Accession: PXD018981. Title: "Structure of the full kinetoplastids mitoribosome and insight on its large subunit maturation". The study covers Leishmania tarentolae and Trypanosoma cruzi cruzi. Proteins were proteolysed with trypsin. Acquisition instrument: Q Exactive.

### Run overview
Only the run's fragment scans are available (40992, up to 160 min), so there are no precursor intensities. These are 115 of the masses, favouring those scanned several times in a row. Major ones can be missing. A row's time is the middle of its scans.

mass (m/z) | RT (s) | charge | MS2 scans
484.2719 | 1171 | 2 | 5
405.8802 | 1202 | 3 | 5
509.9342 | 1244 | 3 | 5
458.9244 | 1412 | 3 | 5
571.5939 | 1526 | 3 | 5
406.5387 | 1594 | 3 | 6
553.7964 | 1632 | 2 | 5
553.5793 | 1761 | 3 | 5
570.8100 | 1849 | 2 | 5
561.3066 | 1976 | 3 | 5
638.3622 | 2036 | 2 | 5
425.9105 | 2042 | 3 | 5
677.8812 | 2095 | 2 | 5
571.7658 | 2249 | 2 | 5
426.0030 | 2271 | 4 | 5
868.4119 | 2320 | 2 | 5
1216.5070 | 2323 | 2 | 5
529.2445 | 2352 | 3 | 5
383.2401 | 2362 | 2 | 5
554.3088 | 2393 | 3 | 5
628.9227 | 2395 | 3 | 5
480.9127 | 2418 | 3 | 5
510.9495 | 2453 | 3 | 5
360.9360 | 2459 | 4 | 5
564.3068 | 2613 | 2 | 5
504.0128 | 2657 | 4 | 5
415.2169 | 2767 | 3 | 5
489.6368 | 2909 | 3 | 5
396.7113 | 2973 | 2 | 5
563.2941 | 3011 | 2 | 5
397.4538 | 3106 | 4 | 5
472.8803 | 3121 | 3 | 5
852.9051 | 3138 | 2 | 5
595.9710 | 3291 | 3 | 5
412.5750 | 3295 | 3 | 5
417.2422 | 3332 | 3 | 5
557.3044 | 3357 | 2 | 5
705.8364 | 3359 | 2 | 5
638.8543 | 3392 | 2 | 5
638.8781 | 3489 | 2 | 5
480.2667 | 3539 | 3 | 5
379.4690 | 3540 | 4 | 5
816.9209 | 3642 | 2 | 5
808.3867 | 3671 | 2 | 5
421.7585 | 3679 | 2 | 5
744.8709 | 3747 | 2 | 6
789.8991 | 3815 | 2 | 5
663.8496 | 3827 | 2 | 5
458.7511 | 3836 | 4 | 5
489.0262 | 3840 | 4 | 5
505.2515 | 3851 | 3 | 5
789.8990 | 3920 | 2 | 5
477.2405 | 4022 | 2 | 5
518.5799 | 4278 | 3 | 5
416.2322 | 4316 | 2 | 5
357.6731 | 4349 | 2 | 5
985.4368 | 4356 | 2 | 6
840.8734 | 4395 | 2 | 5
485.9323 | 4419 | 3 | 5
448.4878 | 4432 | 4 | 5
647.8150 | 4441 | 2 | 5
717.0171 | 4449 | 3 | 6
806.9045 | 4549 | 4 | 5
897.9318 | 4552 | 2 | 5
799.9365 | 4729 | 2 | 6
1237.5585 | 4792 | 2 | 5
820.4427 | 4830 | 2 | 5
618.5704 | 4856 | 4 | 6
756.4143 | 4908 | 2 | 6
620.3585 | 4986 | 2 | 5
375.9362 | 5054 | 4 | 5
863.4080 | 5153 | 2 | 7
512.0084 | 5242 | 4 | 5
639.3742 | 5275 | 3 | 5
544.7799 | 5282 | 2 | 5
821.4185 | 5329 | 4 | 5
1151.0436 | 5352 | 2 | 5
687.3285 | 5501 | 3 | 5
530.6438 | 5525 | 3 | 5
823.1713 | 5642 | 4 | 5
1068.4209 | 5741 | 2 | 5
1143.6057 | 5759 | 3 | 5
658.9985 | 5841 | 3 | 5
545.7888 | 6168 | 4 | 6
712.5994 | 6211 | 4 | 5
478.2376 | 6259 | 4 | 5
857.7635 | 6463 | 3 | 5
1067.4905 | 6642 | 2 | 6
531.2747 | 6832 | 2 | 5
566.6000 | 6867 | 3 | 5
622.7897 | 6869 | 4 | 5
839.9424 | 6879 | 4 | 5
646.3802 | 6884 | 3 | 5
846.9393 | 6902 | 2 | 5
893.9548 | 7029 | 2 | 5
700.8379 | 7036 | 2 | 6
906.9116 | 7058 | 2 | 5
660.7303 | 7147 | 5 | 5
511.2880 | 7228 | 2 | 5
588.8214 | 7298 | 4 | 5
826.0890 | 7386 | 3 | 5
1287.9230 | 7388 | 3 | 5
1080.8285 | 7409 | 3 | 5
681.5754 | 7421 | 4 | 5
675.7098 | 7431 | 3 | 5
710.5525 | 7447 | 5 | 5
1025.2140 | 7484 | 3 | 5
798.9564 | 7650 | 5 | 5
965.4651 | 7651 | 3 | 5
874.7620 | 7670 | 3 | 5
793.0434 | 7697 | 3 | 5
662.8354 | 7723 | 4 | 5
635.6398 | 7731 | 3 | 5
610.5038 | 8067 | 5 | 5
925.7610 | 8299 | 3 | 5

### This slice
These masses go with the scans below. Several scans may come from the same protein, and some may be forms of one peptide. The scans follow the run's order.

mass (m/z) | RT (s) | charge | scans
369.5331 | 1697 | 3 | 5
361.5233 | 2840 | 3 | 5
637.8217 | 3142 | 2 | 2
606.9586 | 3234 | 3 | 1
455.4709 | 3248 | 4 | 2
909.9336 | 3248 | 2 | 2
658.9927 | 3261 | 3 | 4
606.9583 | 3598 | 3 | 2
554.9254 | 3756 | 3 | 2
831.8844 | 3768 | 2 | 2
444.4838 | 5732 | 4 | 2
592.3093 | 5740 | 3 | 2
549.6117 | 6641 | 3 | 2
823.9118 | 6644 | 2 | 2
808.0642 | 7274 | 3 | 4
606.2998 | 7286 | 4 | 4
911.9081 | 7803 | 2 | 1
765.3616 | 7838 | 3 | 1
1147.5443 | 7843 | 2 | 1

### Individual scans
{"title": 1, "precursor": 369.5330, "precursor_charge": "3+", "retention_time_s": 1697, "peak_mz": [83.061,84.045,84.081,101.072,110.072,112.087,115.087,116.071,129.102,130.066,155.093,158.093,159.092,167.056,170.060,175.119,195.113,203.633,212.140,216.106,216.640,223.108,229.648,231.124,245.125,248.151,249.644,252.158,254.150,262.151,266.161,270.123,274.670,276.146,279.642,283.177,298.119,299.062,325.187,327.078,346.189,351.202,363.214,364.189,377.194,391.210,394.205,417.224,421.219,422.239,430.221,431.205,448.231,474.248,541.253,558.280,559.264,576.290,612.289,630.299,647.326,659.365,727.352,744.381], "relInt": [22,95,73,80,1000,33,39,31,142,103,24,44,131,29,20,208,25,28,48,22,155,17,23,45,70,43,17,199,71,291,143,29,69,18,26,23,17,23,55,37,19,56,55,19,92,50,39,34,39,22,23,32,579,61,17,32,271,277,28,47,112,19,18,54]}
Peaks accounted for:
175.119,y1
262.151,y2
448.231,y3
576.290,y4
647.326,y5
744.381,y6
421.219,y7++
266.161,b2
363.214,b3
659.365,b6
158.093,y1-NH3
245.125,y2-NH3
430.221,y3-H2O
431.205,y3-NH3
216.106,y3-NH3++
558.280,y4-H2O
559.264,y4-NH3
279.642,y4-H2O++
630.299,y5-NH3
727.352,y6-NH3
248.151,b2-H2O
346.189,b3-NH3
195.113,int. PP
84.045,immonium Q-NH3
84.081,immonium K-NH3
101.072,immonium Q
110.072,immonium H
112.087,immonium R-NH3
159.092,immonium W
Top candidate: HKPPAQWSR
Confidence: secure

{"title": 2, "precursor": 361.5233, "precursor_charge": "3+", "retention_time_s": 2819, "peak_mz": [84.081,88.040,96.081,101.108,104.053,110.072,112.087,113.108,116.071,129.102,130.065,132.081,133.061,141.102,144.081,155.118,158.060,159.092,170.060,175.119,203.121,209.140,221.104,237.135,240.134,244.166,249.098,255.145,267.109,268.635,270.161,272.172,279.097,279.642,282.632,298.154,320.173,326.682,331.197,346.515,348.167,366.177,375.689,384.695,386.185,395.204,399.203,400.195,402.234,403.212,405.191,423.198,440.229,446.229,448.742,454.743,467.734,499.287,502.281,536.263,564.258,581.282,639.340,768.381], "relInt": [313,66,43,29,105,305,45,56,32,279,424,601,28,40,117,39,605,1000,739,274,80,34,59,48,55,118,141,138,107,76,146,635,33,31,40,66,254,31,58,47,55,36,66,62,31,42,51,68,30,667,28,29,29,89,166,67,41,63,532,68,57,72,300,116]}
Peaks accounted for:
175.119,y1
272.172,y2
403.212,y3
502.281,y4
639.340,y5
320.173,y5++
768.381,y6
384.695,y6++
448.742,y7++
581.282,b4
255.145,y2-NH3
386.185,y3-NH3
375.689,y6-H2O++
440.229,y7-NH3++
298.154,b2-NH3
564.258,b4-NH3
282.632,b4-NH3++
209.140,int. HV-CO
237.135,int. HV
249.098,int. EH-H2O
267.109,int. EH
348.167,int. EHV-H2O
366.177,int. EHV
395.204,int. KEH
84.081,immonium K-NH3
101.108,immonium K
104.053,immonium M
110.072,immonium H
112.087,immonium R-NH3
159.092,immonium W
Top candidate: WKEHVMPR
Confidence: secure

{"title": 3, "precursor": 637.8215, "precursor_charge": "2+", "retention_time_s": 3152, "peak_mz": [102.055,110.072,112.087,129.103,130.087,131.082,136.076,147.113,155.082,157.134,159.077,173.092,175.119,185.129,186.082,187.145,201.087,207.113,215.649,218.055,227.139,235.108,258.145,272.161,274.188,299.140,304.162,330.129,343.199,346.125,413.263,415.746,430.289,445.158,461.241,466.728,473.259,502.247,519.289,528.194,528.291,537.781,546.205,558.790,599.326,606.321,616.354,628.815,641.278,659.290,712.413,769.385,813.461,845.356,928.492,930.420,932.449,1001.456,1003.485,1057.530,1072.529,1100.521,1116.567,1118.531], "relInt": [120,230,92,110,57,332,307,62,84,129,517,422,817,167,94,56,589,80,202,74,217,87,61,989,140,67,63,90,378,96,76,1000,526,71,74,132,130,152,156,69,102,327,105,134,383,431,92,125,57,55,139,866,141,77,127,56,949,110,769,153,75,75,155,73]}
Peaks accounted for:
175.119,y1
274.188,y2
430.289,y3
616.354,y5
415.746,y7++
473.259,y8++
537.781,y9++
201.087,b2
330.129,b3
445.158,b4
546.205,b5
659.290,b6
845.356,b8
1001.456,b9
1100.521,b10
413.263,y3-NH3
528.291,y4-NH3
599.326,y5-NH3
712.413,y6-NH3
813.461,y7-NH3
928.492,y8-NH3
1057.530,y9-NH3
528.194,b5-H2O
641.278,b6-H2O
173.092,a2
1072.529,a10
628.815,precursor-H2O++
157.134,int. IA-CO
185.129,int. IA
346.125,int. EDT
102.055,immonium E
112.087,immonium R-NH3
Top candidate: AEEDTIADRVR
Confidence: secure
Probable co-eluting peptide: SALAYYSSKER (2+, m/z 637.82): b2 159.077, b3 272.161, y2 304.162, b4 343.199, y4 519.289, y5 606.321, y6 769.385, y7 932.449, y8 1003.485, y9 1116.567

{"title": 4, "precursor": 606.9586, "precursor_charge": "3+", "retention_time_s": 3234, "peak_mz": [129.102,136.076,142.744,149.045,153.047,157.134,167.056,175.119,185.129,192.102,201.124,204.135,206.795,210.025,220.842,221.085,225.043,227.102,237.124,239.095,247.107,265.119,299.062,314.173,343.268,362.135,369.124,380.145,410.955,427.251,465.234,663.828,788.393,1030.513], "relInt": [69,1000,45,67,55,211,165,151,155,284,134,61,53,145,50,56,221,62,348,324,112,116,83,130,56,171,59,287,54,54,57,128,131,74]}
Peaks accounted for:
175.119,y1
663.828,y11++
265.119,b2
380.145,b3
247.107,b2-H2O
362.135,b3-H2O
237.124,a2
227.102,int. PE
136.076,immonium Y
Top candidate: YTDIPETSTDEVHRR
Confidence: probable

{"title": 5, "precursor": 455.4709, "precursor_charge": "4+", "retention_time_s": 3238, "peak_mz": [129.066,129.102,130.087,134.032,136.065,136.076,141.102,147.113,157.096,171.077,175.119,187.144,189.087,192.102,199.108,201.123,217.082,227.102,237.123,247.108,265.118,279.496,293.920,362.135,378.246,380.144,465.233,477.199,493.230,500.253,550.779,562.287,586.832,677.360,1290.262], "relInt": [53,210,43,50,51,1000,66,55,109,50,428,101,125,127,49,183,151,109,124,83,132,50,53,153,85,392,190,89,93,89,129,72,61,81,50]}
Same neutral mass as scan 4, in a different charge state and at about the same time. Recurring here: scan 4's b2, b3 and y1.
Peaks accounted for:
175.119,y1
500.253,y8++
550.779,y9++
265.118,b2
380.144,b3
493.230,b4
247.108,b2-H2O
362.135,b3-H2O
237.123,a2
465.233,a4
171.077,int. TS-H2O
189.087,int. TS
199.108,int. PE-CO
217.082,int. TD
227.102,int. PE
136.076,immonium Y
Top candidate: YTDIPETSTDEVHRR
Confidence: probable

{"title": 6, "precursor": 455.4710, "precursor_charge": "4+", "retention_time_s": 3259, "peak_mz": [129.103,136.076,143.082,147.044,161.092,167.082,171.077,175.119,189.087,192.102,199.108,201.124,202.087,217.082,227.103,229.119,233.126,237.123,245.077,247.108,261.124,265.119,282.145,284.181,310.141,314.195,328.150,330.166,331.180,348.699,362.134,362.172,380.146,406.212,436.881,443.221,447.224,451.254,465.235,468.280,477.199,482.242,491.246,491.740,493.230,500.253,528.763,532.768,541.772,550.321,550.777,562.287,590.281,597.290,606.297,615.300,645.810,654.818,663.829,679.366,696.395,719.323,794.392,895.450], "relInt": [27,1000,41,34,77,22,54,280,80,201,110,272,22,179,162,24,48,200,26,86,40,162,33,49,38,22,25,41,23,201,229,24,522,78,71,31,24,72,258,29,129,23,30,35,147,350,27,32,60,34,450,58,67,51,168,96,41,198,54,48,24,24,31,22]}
Same precursor as scan 5 and at about the same time. The peaks in common include that scan's b2, b3, b4, y1, y8++ and y9++.
Peaks accounted for:
175.119,y1
468.280,y3
284.181,y4++
696.395,y5
348.699,y5++
406.212,y6++
500.253,y8++
550.777,y9++
615.300,y10++
663.829,y11++
265.119,b2
380.146,b3
493.230,b4
590.281,b5
719.323,b6
314.195,y2-NH3
451.254,y3-NH3
550.321,y4-NH3
679.366,y5-NH3
794.392,y6-NH3
491.246,y8-H2O++
491.740,y8-NH3++
541.772,y9-H2O++
606.297,y10-H2O++
654.818,y11-H2O++
247.108,b2-H2O
362.134,b3-H2O
237.123,a2
465.235,a4
562.287,a5
161.092,int. TS-CO
171.077,int. TS-H2O
189.087,int. TS
199.108,int. PE-CO
201.124,int. DI-CO
217.082,int. TD
227.103,int. PE
229.119,int. DI
245.077,int. DE
310.141,int. PET-H2O
328.150,int. PET
330.166,int. TDI
136.076,immonium Y
Top candidate: YTDIPETSTDEVHRR
Confidence: secure

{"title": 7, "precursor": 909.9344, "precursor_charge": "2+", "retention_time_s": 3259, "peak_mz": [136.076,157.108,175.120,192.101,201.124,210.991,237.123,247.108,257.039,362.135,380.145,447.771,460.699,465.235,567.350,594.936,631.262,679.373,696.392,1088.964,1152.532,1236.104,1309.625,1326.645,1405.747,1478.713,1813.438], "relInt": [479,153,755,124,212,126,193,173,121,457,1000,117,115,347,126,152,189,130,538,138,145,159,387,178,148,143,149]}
Same neutral mass as scan 6, at another charge and at about the same time. Recurring here: that scan's b3, y1 and y5.
Peaks accounted for:
175.120,y1
567.350,y4
696.392,y5
1326.645,y11
380.145,b3
157.108,y1-H2O
1309.625,y11-NH3
247.108,b2-H2O
362.135,b3-H2O
237.123,a2
631.262,int. PETSTD
136.076,immonium Y
Top candidate: YTDIPETSTDEVHRR
Confidence: probable

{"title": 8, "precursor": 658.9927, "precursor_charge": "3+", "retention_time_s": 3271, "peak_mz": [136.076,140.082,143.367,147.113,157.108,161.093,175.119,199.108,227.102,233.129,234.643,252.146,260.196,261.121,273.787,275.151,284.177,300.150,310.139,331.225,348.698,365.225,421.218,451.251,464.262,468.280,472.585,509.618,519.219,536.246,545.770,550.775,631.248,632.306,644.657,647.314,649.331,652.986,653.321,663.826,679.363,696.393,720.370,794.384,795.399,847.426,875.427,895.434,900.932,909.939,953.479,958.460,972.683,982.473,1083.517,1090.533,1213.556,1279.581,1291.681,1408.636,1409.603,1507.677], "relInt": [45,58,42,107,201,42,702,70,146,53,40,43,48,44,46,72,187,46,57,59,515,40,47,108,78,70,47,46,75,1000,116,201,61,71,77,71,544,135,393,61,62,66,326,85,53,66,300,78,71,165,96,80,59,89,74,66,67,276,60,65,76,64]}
Relative to scan 6, this peptide measures about 156.10 Da heavier. The peaks in common include scan 6's y1, y3, y4++, y5, y5++, y9++ and y11++. Moved by the same mass: that scan's b2 to 421.218 (b3 here), b3 to 536.246 (b4 here), b4 to 649.331 (b5 here), b6 to 875.427 (b7 here).
Peaks accounted for:
175.119,y1
331.225,y2
468.280,y3
234.643,y3++
284.177,y4++
696.393,y5
348.698,y5++
550.775,y9++
663.826,y11++
720.370,y12++
909.939,y15++
421.218,b3
536.246,b4
649.331,b5
875.427,b7
1279.581,b11
1408.636,b12
1507.677,b13
900.932,b15++
157.108,y1-H2O
451.251,y3-NH3
679.363,y5-NH3
794.384,y6-NH3
895.434,y7-NH3
982.473,y8-NH3
1083.517,y9-NH3
519.219,b4-NH3
632.306,b5-NH3
958.460,b8-H2O
652.986,precursor-H2O+++
653.321,precursor-NH3+++
199.108,int. PE-CO
227.102,int. PE
136.076,immonium Y
Top candidate: RYTDIPETSTDEVHRR
Confidence: secure

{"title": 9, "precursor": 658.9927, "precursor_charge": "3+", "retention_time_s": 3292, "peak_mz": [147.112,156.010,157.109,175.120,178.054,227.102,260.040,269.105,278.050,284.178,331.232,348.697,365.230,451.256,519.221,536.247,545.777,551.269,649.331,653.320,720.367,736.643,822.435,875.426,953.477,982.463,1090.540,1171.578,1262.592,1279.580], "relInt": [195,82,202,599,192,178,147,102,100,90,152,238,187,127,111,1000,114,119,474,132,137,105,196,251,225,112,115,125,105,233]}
The same precursor as scan 8 and at about the same time. Shared peaks include scan 8's b4, b5, b7, b11, y1, y4++, y5++ and y12++.
Peaks accounted for:
175.120,y1
284.178,y4++
348.697,y5++
720.367,y12++
536.247,b4
649.331,b5
875.426,b7
1279.580,b11
157.109,y1-H2O
451.256,y3-NH3
982.463,y8-NH3
519.221,b4-NH3
653.320,precursor-NH3+++
227.102,int. PE
Top candidate: RYTDIPETSTDEVHRR
Confidence: probable

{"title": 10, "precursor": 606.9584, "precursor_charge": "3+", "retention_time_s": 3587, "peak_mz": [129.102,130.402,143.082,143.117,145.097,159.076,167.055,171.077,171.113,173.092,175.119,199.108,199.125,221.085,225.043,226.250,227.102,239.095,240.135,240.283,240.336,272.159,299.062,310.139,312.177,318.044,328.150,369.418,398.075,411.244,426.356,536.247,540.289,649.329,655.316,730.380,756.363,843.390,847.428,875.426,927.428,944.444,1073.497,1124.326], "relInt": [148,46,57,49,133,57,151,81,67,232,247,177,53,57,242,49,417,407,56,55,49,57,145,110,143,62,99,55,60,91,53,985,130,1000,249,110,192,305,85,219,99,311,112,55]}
Compared with scan 8, the neutral mass is about 156.10 Da lighter. Shared peaks include scan 8's b4, b5, b7 and y1. Moved by the same mass: that scan's y3 to 312.177 (y2 here), y5 to 540.289 (y4 here).
Peaks accounted for:
175.119,y1
312.177,y2
411.244,y3
540.289,y4
655.316,y5
756.363,y6
843.390,y7
944.444,y8
536.247,b4
649.329,b5
875.426,b7
847.428,a7
199.108,int. PE-CO
227.102,int. PE
310.139,int. PET-H2O
328.150,int. PET
Top candidate: RYTDIPETSTDEVHR
Confidence: secure

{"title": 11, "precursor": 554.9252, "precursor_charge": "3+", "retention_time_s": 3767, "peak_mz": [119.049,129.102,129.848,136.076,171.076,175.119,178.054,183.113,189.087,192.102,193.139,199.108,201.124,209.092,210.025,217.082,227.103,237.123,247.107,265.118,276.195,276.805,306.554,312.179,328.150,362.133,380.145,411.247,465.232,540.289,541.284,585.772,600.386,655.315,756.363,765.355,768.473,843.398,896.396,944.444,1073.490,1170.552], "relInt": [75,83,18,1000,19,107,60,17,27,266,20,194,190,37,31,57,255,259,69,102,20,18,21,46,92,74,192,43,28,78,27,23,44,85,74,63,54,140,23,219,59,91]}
Compared with scan 10, this peptide measures about 156.10 Da lighter. Recurring here: that scan's y1, y2, y3, y4, y5, y6, y7 and y8. Moved by the same mass: that scan's b4 to 380.145 (b3 here).
Peaks accounted for:
175.119,y1
312.179,y2
411.247,y3
540.289,y4
655.315,y5
756.363,y6
843.398,y7
944.444,y8
1073.490,y9
1170.552,y10
585.772,y10++
265.118,b2
380.145,b3
247.107,b2-H2O
362.133,b3-H2O
237.123,a2
171.076,int. TS-H2O
189.087,int. TS
199.108,int. PE-CO
209.092,int. PE-H2O
217.082,int. TD
227.103,int. PE
328.150,int. PET
136.076,immonium Y
Top candidate: YTDIPETSTDEVHR
Confidence: secure

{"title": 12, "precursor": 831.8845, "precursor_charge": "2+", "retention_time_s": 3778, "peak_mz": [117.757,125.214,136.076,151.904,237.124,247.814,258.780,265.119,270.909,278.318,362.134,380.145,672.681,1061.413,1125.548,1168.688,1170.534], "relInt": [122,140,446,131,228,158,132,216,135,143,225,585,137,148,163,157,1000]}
The same neutral mass as scan 11, in a different charge state and at about the same time. Shared peaks include that scan's b2, b3 and y10.
Peaks accounted for:
1170.534,y10
265.119,b2
380.145,b3
362.134,b3-H2O
237.124,a2
136.076,immonium Y
Top candidate: YTDIPETSTDEVHR
Confidence: uncertain

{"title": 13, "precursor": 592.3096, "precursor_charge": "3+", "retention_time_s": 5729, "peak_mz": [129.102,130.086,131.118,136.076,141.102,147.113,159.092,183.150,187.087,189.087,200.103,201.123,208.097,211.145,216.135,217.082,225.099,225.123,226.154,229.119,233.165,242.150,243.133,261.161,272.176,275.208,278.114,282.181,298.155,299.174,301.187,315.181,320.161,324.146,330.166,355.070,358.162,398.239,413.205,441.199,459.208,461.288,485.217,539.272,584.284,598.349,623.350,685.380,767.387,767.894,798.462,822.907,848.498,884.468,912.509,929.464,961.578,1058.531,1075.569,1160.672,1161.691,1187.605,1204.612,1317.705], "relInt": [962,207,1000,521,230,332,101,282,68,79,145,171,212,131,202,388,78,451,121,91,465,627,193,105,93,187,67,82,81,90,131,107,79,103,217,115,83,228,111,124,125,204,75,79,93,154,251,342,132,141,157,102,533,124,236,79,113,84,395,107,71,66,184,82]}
Peaks accounted for:
147.113,y1
275.208,y2
461.288,y3
598.349,y4
685.380,y5
798.462,y6
912.509,y7
1075.569,y8
1204.612,y9
1317.705,y10
767.387,y12++
242.150,b2
129.102,y1-H2O
130.086,y1-NH3
822.907,y13-NH3++
225.123,b2-NH3
441.199,b4-NH3
330.166,int. TDL
358.162,int. DLE
459.208,int. TDLE
539.272,int. SHWK
136.076,immonium Y
159.092,immonium W
767.894,y12++ M+1
Top candidate: LQTDLEYNLSHWKK
Confidence: secure
Probable co-eluting peptide: LFSKPIAQGYVAQLPKPQPGPK (4+, m/z 591.84): b2 261.161, y3 301.187, y4 398.239, y6 623.350, y8 848.498, y9 961.578

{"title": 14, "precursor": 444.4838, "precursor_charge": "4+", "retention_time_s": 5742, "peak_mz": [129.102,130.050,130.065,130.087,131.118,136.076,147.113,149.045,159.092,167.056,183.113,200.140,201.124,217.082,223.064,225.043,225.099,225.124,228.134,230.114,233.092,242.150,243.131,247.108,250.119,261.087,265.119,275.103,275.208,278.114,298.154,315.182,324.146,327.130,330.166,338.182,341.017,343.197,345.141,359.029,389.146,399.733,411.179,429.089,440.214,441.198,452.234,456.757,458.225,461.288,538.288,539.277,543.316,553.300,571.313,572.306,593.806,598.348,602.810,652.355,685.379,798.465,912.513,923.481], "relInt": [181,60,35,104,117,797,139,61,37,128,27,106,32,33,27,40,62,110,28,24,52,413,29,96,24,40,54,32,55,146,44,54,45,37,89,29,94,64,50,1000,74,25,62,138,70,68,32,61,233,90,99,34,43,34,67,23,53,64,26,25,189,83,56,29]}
Same neutral mass as scan 13, at another charge and at about the same time. Recurring here: that scan's b2, y1, y2, y3, y4, y5, y6 and y7.
Peaks accounted for:
147.113,y1
275.208,y2
461.288,y3
598.348,y4
685.379,y5
798.465,y6
399.733,y6++
912.513,y7
456.757,y7++
538.288,y8++
602.810,y9++
242.150,b2
343.197,b3
458.225,b4
571.313,b5
129.102,y1-H2O
130.087,y1-NH3
593.806,y9-H2O++
225.124,b2-NH3
440.214,b4-H2O
441.198,b4-NH3
553.300,b5-H2O
543.316,a5
183.113,int. LS-H2O
200.140,int. NL-CO
201.124,int. LS
217.082,int. TD
225.099,int. SH
228.134,int. NL
230.114,int. QT
250.119,int. YN-CO
278.114,int. YN
315.182,int. WK
324.146,int. HW
327.130,int. QTD-H2O
330.166,int. TDL
338.182,int. LSH
345.141,int. QTD
411.179,int. SHW
539.277,int. SHWK
136.076,immonium Y
159.092,immonium W
Top candidate: LQTDLEYNLSHWKK
Confidence: secure

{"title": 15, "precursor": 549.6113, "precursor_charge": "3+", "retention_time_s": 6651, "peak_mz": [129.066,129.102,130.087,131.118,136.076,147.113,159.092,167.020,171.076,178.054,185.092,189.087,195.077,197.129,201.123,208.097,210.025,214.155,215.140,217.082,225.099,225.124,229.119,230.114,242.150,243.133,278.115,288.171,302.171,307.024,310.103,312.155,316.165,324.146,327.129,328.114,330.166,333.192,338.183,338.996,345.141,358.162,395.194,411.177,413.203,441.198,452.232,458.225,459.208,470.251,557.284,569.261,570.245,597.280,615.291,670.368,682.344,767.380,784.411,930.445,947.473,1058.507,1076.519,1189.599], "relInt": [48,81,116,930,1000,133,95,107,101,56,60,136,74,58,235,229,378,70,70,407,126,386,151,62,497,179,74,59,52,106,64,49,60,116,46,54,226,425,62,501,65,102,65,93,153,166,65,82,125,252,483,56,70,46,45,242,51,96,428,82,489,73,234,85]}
Compared with scan 14, this peptide measures about 128.09 Da lighter. Recurring here: that scan's b2, b4 and y1. Shifted by that mass: that scan's y3 to 333.192 (y2 here), y4 to 470.251 (y3 here), y5 to 557.284 (y4 here), y6 to 670.368 (y5 here), y7 to 784.411 (y6 here).
Peaks accounted for:
147.113,y1
333.192,y2
470.251,y3
557.284,y4
670.368,y5
784.411,y6
947.473,y7
1076.519,y8
1189.599,y9
242.150,b2
458.225,b4
129.102,y1-H2O
130.087,y1-NH3
316.165,y2-NH3
930.445,y7-NH3
1058.507,y8-H2O
225.124,b2-NH3
441.198,b4-NH3
682.344,b6-H2O
214.155,a2
189.087,int. TD-CO
201.123,int. LS
215.140,int. LE-CO
217.082,int. TD
225.099,int. SH
229.119,int. DL
230.114,int. QT
243.133,int. LE
278.115,int. YN
312.155,int. TDL-H2O
324.146,int. HW
327.129,int. QTD-H2O
330.166,int. TDL
338.183,int. LSH
345.141,int. QTD
358.162,int. DLE
411.177,int. SHW
459.208,int. TDLE
136.076,immonium Y
159.092,immonium W
Top candidate: LQTDLEYNLSHWK
Confidence: secure

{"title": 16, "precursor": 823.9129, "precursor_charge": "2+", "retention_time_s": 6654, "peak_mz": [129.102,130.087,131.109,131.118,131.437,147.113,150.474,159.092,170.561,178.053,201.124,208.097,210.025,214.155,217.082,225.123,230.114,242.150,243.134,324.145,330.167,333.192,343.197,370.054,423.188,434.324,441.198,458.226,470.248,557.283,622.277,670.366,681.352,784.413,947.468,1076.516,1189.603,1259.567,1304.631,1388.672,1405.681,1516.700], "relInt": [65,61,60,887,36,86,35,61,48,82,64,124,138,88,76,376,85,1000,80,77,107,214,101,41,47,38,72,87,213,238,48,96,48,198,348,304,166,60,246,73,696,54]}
The same neutral mass as scan 15, in a different charge state and at about the same time. Recurring here: that scan's y2, y3, y4, y5, y6, y7, y8 and y9.
Peaks accounted for:
147.113,y1
333.192,y2
470.248,y3
557.283,y4
670.366,y5
784.413,y6
947.468,y7
1076.516,y8
1189.603,y9
1304.631,y10
1405.681,y11
242.150,b2
343.197,b3
458.226,b4
129.102,y1-H2O
130.087,y1-NH3
1516.700,y12-NH3
225.123,b2-NH3
441.198,b4-NH3
214.155,a2
201.124,int. LS
217.082,int. TD
230.114,int. QT
243.134,int. LE
324.145,int. HW
330.167,int. TDL
159.092,immonium W
Top candidate: LQTDLEYNLSHWK
Confidence: secure

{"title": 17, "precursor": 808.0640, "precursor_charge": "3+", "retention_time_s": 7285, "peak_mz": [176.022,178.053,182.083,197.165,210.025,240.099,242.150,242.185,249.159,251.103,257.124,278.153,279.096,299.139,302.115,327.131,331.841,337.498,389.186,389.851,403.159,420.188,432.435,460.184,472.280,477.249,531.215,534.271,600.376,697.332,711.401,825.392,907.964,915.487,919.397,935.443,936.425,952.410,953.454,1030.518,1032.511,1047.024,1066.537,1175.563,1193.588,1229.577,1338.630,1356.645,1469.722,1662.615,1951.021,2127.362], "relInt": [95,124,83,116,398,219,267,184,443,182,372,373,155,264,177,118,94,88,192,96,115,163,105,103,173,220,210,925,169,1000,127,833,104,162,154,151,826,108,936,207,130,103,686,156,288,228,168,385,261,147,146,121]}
Peaks accounted for:
278.153,y2
477.249,y4
534.271,y5
697.332,y6
825.392,y7
953.454,y8
1066.537,y9
1229.577,y10
242.185,b2
472.280,b4
600.376,b5
915.487,b7
1030.518,b8
1193.588,b9
1356.645,b10
1469.722,b11
389.186,y3-NH3
936.425,y8-NH3
711.401,b6-H2O
1175.563,b9-H2O
1338.630,b10-H2O
242.150,int. IQ
251.103,int. DY-CO
257.124,int. QQ
279.096,int. DY
299.139,int. YY-CO
302.115,int. WD
327.131,int. YY
420.188,int. QQY
Top candidate: KLTEKEWDYYIQQYGAQMK
Confidence: secure

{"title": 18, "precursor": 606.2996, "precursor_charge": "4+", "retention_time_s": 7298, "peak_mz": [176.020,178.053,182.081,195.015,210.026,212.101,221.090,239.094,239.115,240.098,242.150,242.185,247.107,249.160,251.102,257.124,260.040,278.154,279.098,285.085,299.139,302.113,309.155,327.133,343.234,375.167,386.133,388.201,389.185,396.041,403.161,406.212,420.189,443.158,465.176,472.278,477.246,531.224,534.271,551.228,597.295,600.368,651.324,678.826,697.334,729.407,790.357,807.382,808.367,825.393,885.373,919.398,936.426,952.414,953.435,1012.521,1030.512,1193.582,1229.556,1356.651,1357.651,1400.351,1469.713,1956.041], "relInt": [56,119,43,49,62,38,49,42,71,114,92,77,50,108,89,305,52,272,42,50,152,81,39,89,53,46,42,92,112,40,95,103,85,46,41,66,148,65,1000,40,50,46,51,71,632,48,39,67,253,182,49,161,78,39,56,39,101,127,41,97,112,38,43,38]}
The same neutral mass as scan 17, at another charge and at about the same time. Recurring here: scan 17's b10, b11, y2, y4, y5, y6, y7 and y8.
Peaks accounted for:
278.154,y2
406.212,y3
477.246,y4
534.271,y5
697.334,y6
825.393,y7
953.435,y8
242.185,b2
343.234,b3
472.278,b4
600.368,b5
729.407,b6
1030.512,b8
1193.582,b9
597.295,b9++
1356.651,b10
678.826,b10++
1469.713,b11
388.201,y3-H2O
389.185,y3-NH3
808.367,y7-NH3
936.426,y8-NH3
1012.521,b8-H2O
221.090,int. YG
242.150,int. IQ
251.102,int. DY-CO
257.124,int. QQ
279.098,int. DY
299.139,int. YY-CO
302.113,int. WD
327.133,int. YY
420.189,int. QQY
465.176,int. WDY
1357.651,b10 M+1
Top candidate: KLTEKEWDYYIQQYGAQMK
Confidence: secure

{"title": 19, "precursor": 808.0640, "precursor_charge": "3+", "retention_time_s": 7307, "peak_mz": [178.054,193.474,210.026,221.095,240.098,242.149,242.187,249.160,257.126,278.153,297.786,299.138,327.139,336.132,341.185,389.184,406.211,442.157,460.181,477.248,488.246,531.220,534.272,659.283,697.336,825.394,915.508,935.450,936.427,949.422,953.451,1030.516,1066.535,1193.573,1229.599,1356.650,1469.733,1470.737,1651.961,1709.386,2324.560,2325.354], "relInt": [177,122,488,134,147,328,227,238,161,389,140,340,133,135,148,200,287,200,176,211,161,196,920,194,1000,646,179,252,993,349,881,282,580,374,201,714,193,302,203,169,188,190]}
The same precursor as scan 17 and at about the same time. Recurring here: scan 17's y2, y4, y5, y6, y7, y8, y9 and y10.
Peaks accounted for:
278.153,y2
406.211,y3
477.248,y4
534.272,y5
697.336,y6
825.394,y7
953.451,y8
1066.535,y9
1229.599,y10
242.187,b2
1030.516,b8
1193.573,b9
1356.650,b10
1469.733,b11
389.184,y3-NH3
936.427,y8-NH3
242.149,int. IQ
257.126,int. QQ
1470.737,b11 M+1
Top candidate: KLTEKEWDYYIQQYGAQMK
Confidence: secure

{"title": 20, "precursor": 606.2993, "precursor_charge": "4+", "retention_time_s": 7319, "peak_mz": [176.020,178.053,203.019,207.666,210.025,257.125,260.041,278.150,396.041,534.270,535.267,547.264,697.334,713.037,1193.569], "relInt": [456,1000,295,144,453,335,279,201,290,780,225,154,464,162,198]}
Same precursor as scan 18 and at about the same time. Recurring here: that scan's b9, y2, y5 and y6.
Peaks accounted for:
278.150,y2
534.270,y5
697.334,y6
1193.569,b9
257.125,int. GAQ
Top candidate: KLTEKEWDYYIQQYGAQMK
Confidence: uncertain

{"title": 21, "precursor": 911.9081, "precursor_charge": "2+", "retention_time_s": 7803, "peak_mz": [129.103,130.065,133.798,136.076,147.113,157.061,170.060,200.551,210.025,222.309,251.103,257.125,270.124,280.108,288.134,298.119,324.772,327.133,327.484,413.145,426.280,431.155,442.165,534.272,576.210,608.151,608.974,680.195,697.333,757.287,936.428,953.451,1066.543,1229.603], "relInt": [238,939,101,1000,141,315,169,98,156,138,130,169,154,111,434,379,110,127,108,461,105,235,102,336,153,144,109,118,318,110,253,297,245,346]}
Against scan 18, the neutral mass is about 599.37 Da lighter. Shared peaks include that scan's y5, y6 and y8. Shifted by that mass: scan 18's b8 to 431.155 (b3 here), b10 to 757.287 (b5 here).
Peaks accounted for:
147.113,y1
534.272,y5
697.333,y6
953.451,y8
1066.543,y9
1229.603,y10
431.155,b3
757.287,b5
129.103,y1-H2O
936.428,y8-NH3
298.119,b2-H2O
413.145,b3-H2O
576.210,b4-H2O
288.134,a2
257.125,int. QQ
327.133,int. YY
442.165,int. DYY
136.076,immonium Y
Top candidate: EWDYYIQQYGAQMK
Confidence: secure

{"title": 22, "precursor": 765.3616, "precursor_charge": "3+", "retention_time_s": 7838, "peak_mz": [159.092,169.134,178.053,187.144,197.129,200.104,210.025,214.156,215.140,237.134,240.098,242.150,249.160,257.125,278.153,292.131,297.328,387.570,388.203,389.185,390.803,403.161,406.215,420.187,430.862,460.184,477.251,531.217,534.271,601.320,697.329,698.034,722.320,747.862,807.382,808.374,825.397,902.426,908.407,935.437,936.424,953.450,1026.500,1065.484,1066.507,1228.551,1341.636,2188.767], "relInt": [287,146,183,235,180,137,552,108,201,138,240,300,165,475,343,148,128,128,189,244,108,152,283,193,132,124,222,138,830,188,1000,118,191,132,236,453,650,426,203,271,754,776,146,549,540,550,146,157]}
Against scan 18, this peptide measures about 128.11 Da lighter. Recurring here: scan 18's y2, y3, y4, y5, y6, y7 and y8. Shifted by that mass: that scan's b8 to 902.426 (b7 here), b9 to 1065.484 (b8 here), b10 to 1228.551 (b9 here), b11 to 1341.636 (b10 here).
Peaks accounted for:
278.153,y2
406.215,y3
477.251,y4
534.271,y5
697.329,y6
825.397,y7
953.450,y8
215.140,b2
601.320,b5
902.426,b7
1065.484,b8
1228.551,b9
1341.636,b10
388.203,y3-H2O
389.185,y3-NH3
808.374,y7-NH3
936.424,y8-NH3
197.129,b2-H2O
187.144,a2
200.104,int. AQ
214.156,int. IQ-CO
242.150,int. IQ
257.125,int. QQ
292.131,int. QY
420.187,int. QQY
159.092,immonium W
Top candidate: LTEKEWDYYIQQYGAQMK
Confidence: secure

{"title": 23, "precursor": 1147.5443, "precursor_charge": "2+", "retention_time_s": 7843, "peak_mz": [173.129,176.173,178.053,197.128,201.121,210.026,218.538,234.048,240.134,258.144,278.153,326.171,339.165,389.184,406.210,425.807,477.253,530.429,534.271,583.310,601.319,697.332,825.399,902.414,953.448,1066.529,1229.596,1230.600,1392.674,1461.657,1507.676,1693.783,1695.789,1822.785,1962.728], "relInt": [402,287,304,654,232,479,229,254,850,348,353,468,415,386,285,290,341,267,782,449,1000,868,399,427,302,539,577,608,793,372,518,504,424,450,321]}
Same neutral mass as scan 22, in a different charge state and at about the same time. Shared peaks include scan 22's b7, y2, y3, y4, y5, y6, y7 and y8.
Peaks accounted for:
278.153,y2
406.210,y3
477.253,y4
534.271,y5
697.332,y6
825.399,y7
953.448,y8
1066.529,y9
1229.596,y10
1392.674,y11
1507.676,y12
1693.783,y13
1822.785,y14
601.319,b5
902.414,b7
389.184,y3-NH3
197.128,b2-H2O
326.171,b3-H2O
583.310,b5-H2O
240.134,int. EK-H2O
258.144,int. EK
1230.600,y10 M+1
Top candidate: LTEKEWDYYIQQYGAQMK
Confidence: secure

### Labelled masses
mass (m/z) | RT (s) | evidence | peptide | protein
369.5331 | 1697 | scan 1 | HKPPAQWSR | Large ribosomal subunit protein mL43 (A0A640KQ43)
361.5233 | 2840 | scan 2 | WKEHVMPR | Large ribosomal subunit protein mL43 (A0A640KQ43)
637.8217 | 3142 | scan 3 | AEEDTIADRVR | Large ribosomal subunit protein mL43 (A0A640KQ43)
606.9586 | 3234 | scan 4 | YTDIPETSTDEVHRR | Large ribosomal subunit protein mL43 (A0A640KQ43)
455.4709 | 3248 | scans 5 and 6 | YTDIPETSTDEVHRR | Large ribosomal subunit protein mL43 (A0A640KQ43)
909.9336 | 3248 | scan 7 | YTDIPETSTDEVHRR | Large ribosomal subunit protein mL43 (A0A640KQ43)
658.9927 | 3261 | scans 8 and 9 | RYTDIPETSTDEVHRR | Large ribosomal subunit protein mL43 (A0A640KQ43)
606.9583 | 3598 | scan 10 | RYTDIPETSTDEVHR | Large ribosomal subunit protein mL43 (A0A640KQ43)
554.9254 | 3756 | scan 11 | YTDIPETSTDEVHR | Large ribosomal subunit protein mL43 (A0A640KQ43)
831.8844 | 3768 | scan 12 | YTDIPETSTDEVHR (uncertain) | Large ribosomal subunit protein mL43 (A0A640KQ43), if the peptide is right
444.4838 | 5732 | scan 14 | LQTDLEYNLSHWKK | Large ribosomal subunit protein mL43 (A0A640KQ43)
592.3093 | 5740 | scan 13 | LQTDLEYNLSHWKK | Large ribosomal subunit protein mL43 (A0A640KQ43)
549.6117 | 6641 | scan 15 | LQTDLEYNLSHWK | Large ribosomal subunit protein mL43 (A0A640KQ43)
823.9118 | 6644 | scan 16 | LQTDLEYNLSHWK | Large ribosomal subunit protein mL43 (A0A640KQ43)
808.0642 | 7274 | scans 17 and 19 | KLTEKEWDYYIQQYGAQMK | Large ribosomal subunit protein mL43 (A0A640KQ43)
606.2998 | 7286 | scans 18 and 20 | KLTEKEWDYYIQQYGAQMK | Large ribosomal subunit protein mL43 (A0A640KQ43)
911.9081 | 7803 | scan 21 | EWDYYIQQYGAQMK | Large ribosomal subunit protein mL43 (A0A640KQ43)
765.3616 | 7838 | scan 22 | LTEKEWDYYIQQYGAQMK | Large ribosomal subunit protein mL43 (A0A640KQ43)
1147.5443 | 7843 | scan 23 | LTEKEWDYYIQQYGAQMK | Large ribosomal subunit protein mL43 (A0A640KQ43)

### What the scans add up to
- Scans 1, 2, 3, 4, 5, 6, 7, 8, 9, 10, 11, 13, 14, 15, 16, 17, 18, 19, 21, 22 and 23: 12 peptides of Large ribosomal subunit protein mL43 (LtaPh_3120200, A0A640KQ43). These scans cover residues 127-203 of its 262 residues. Scans 12 and 20 may belong here too.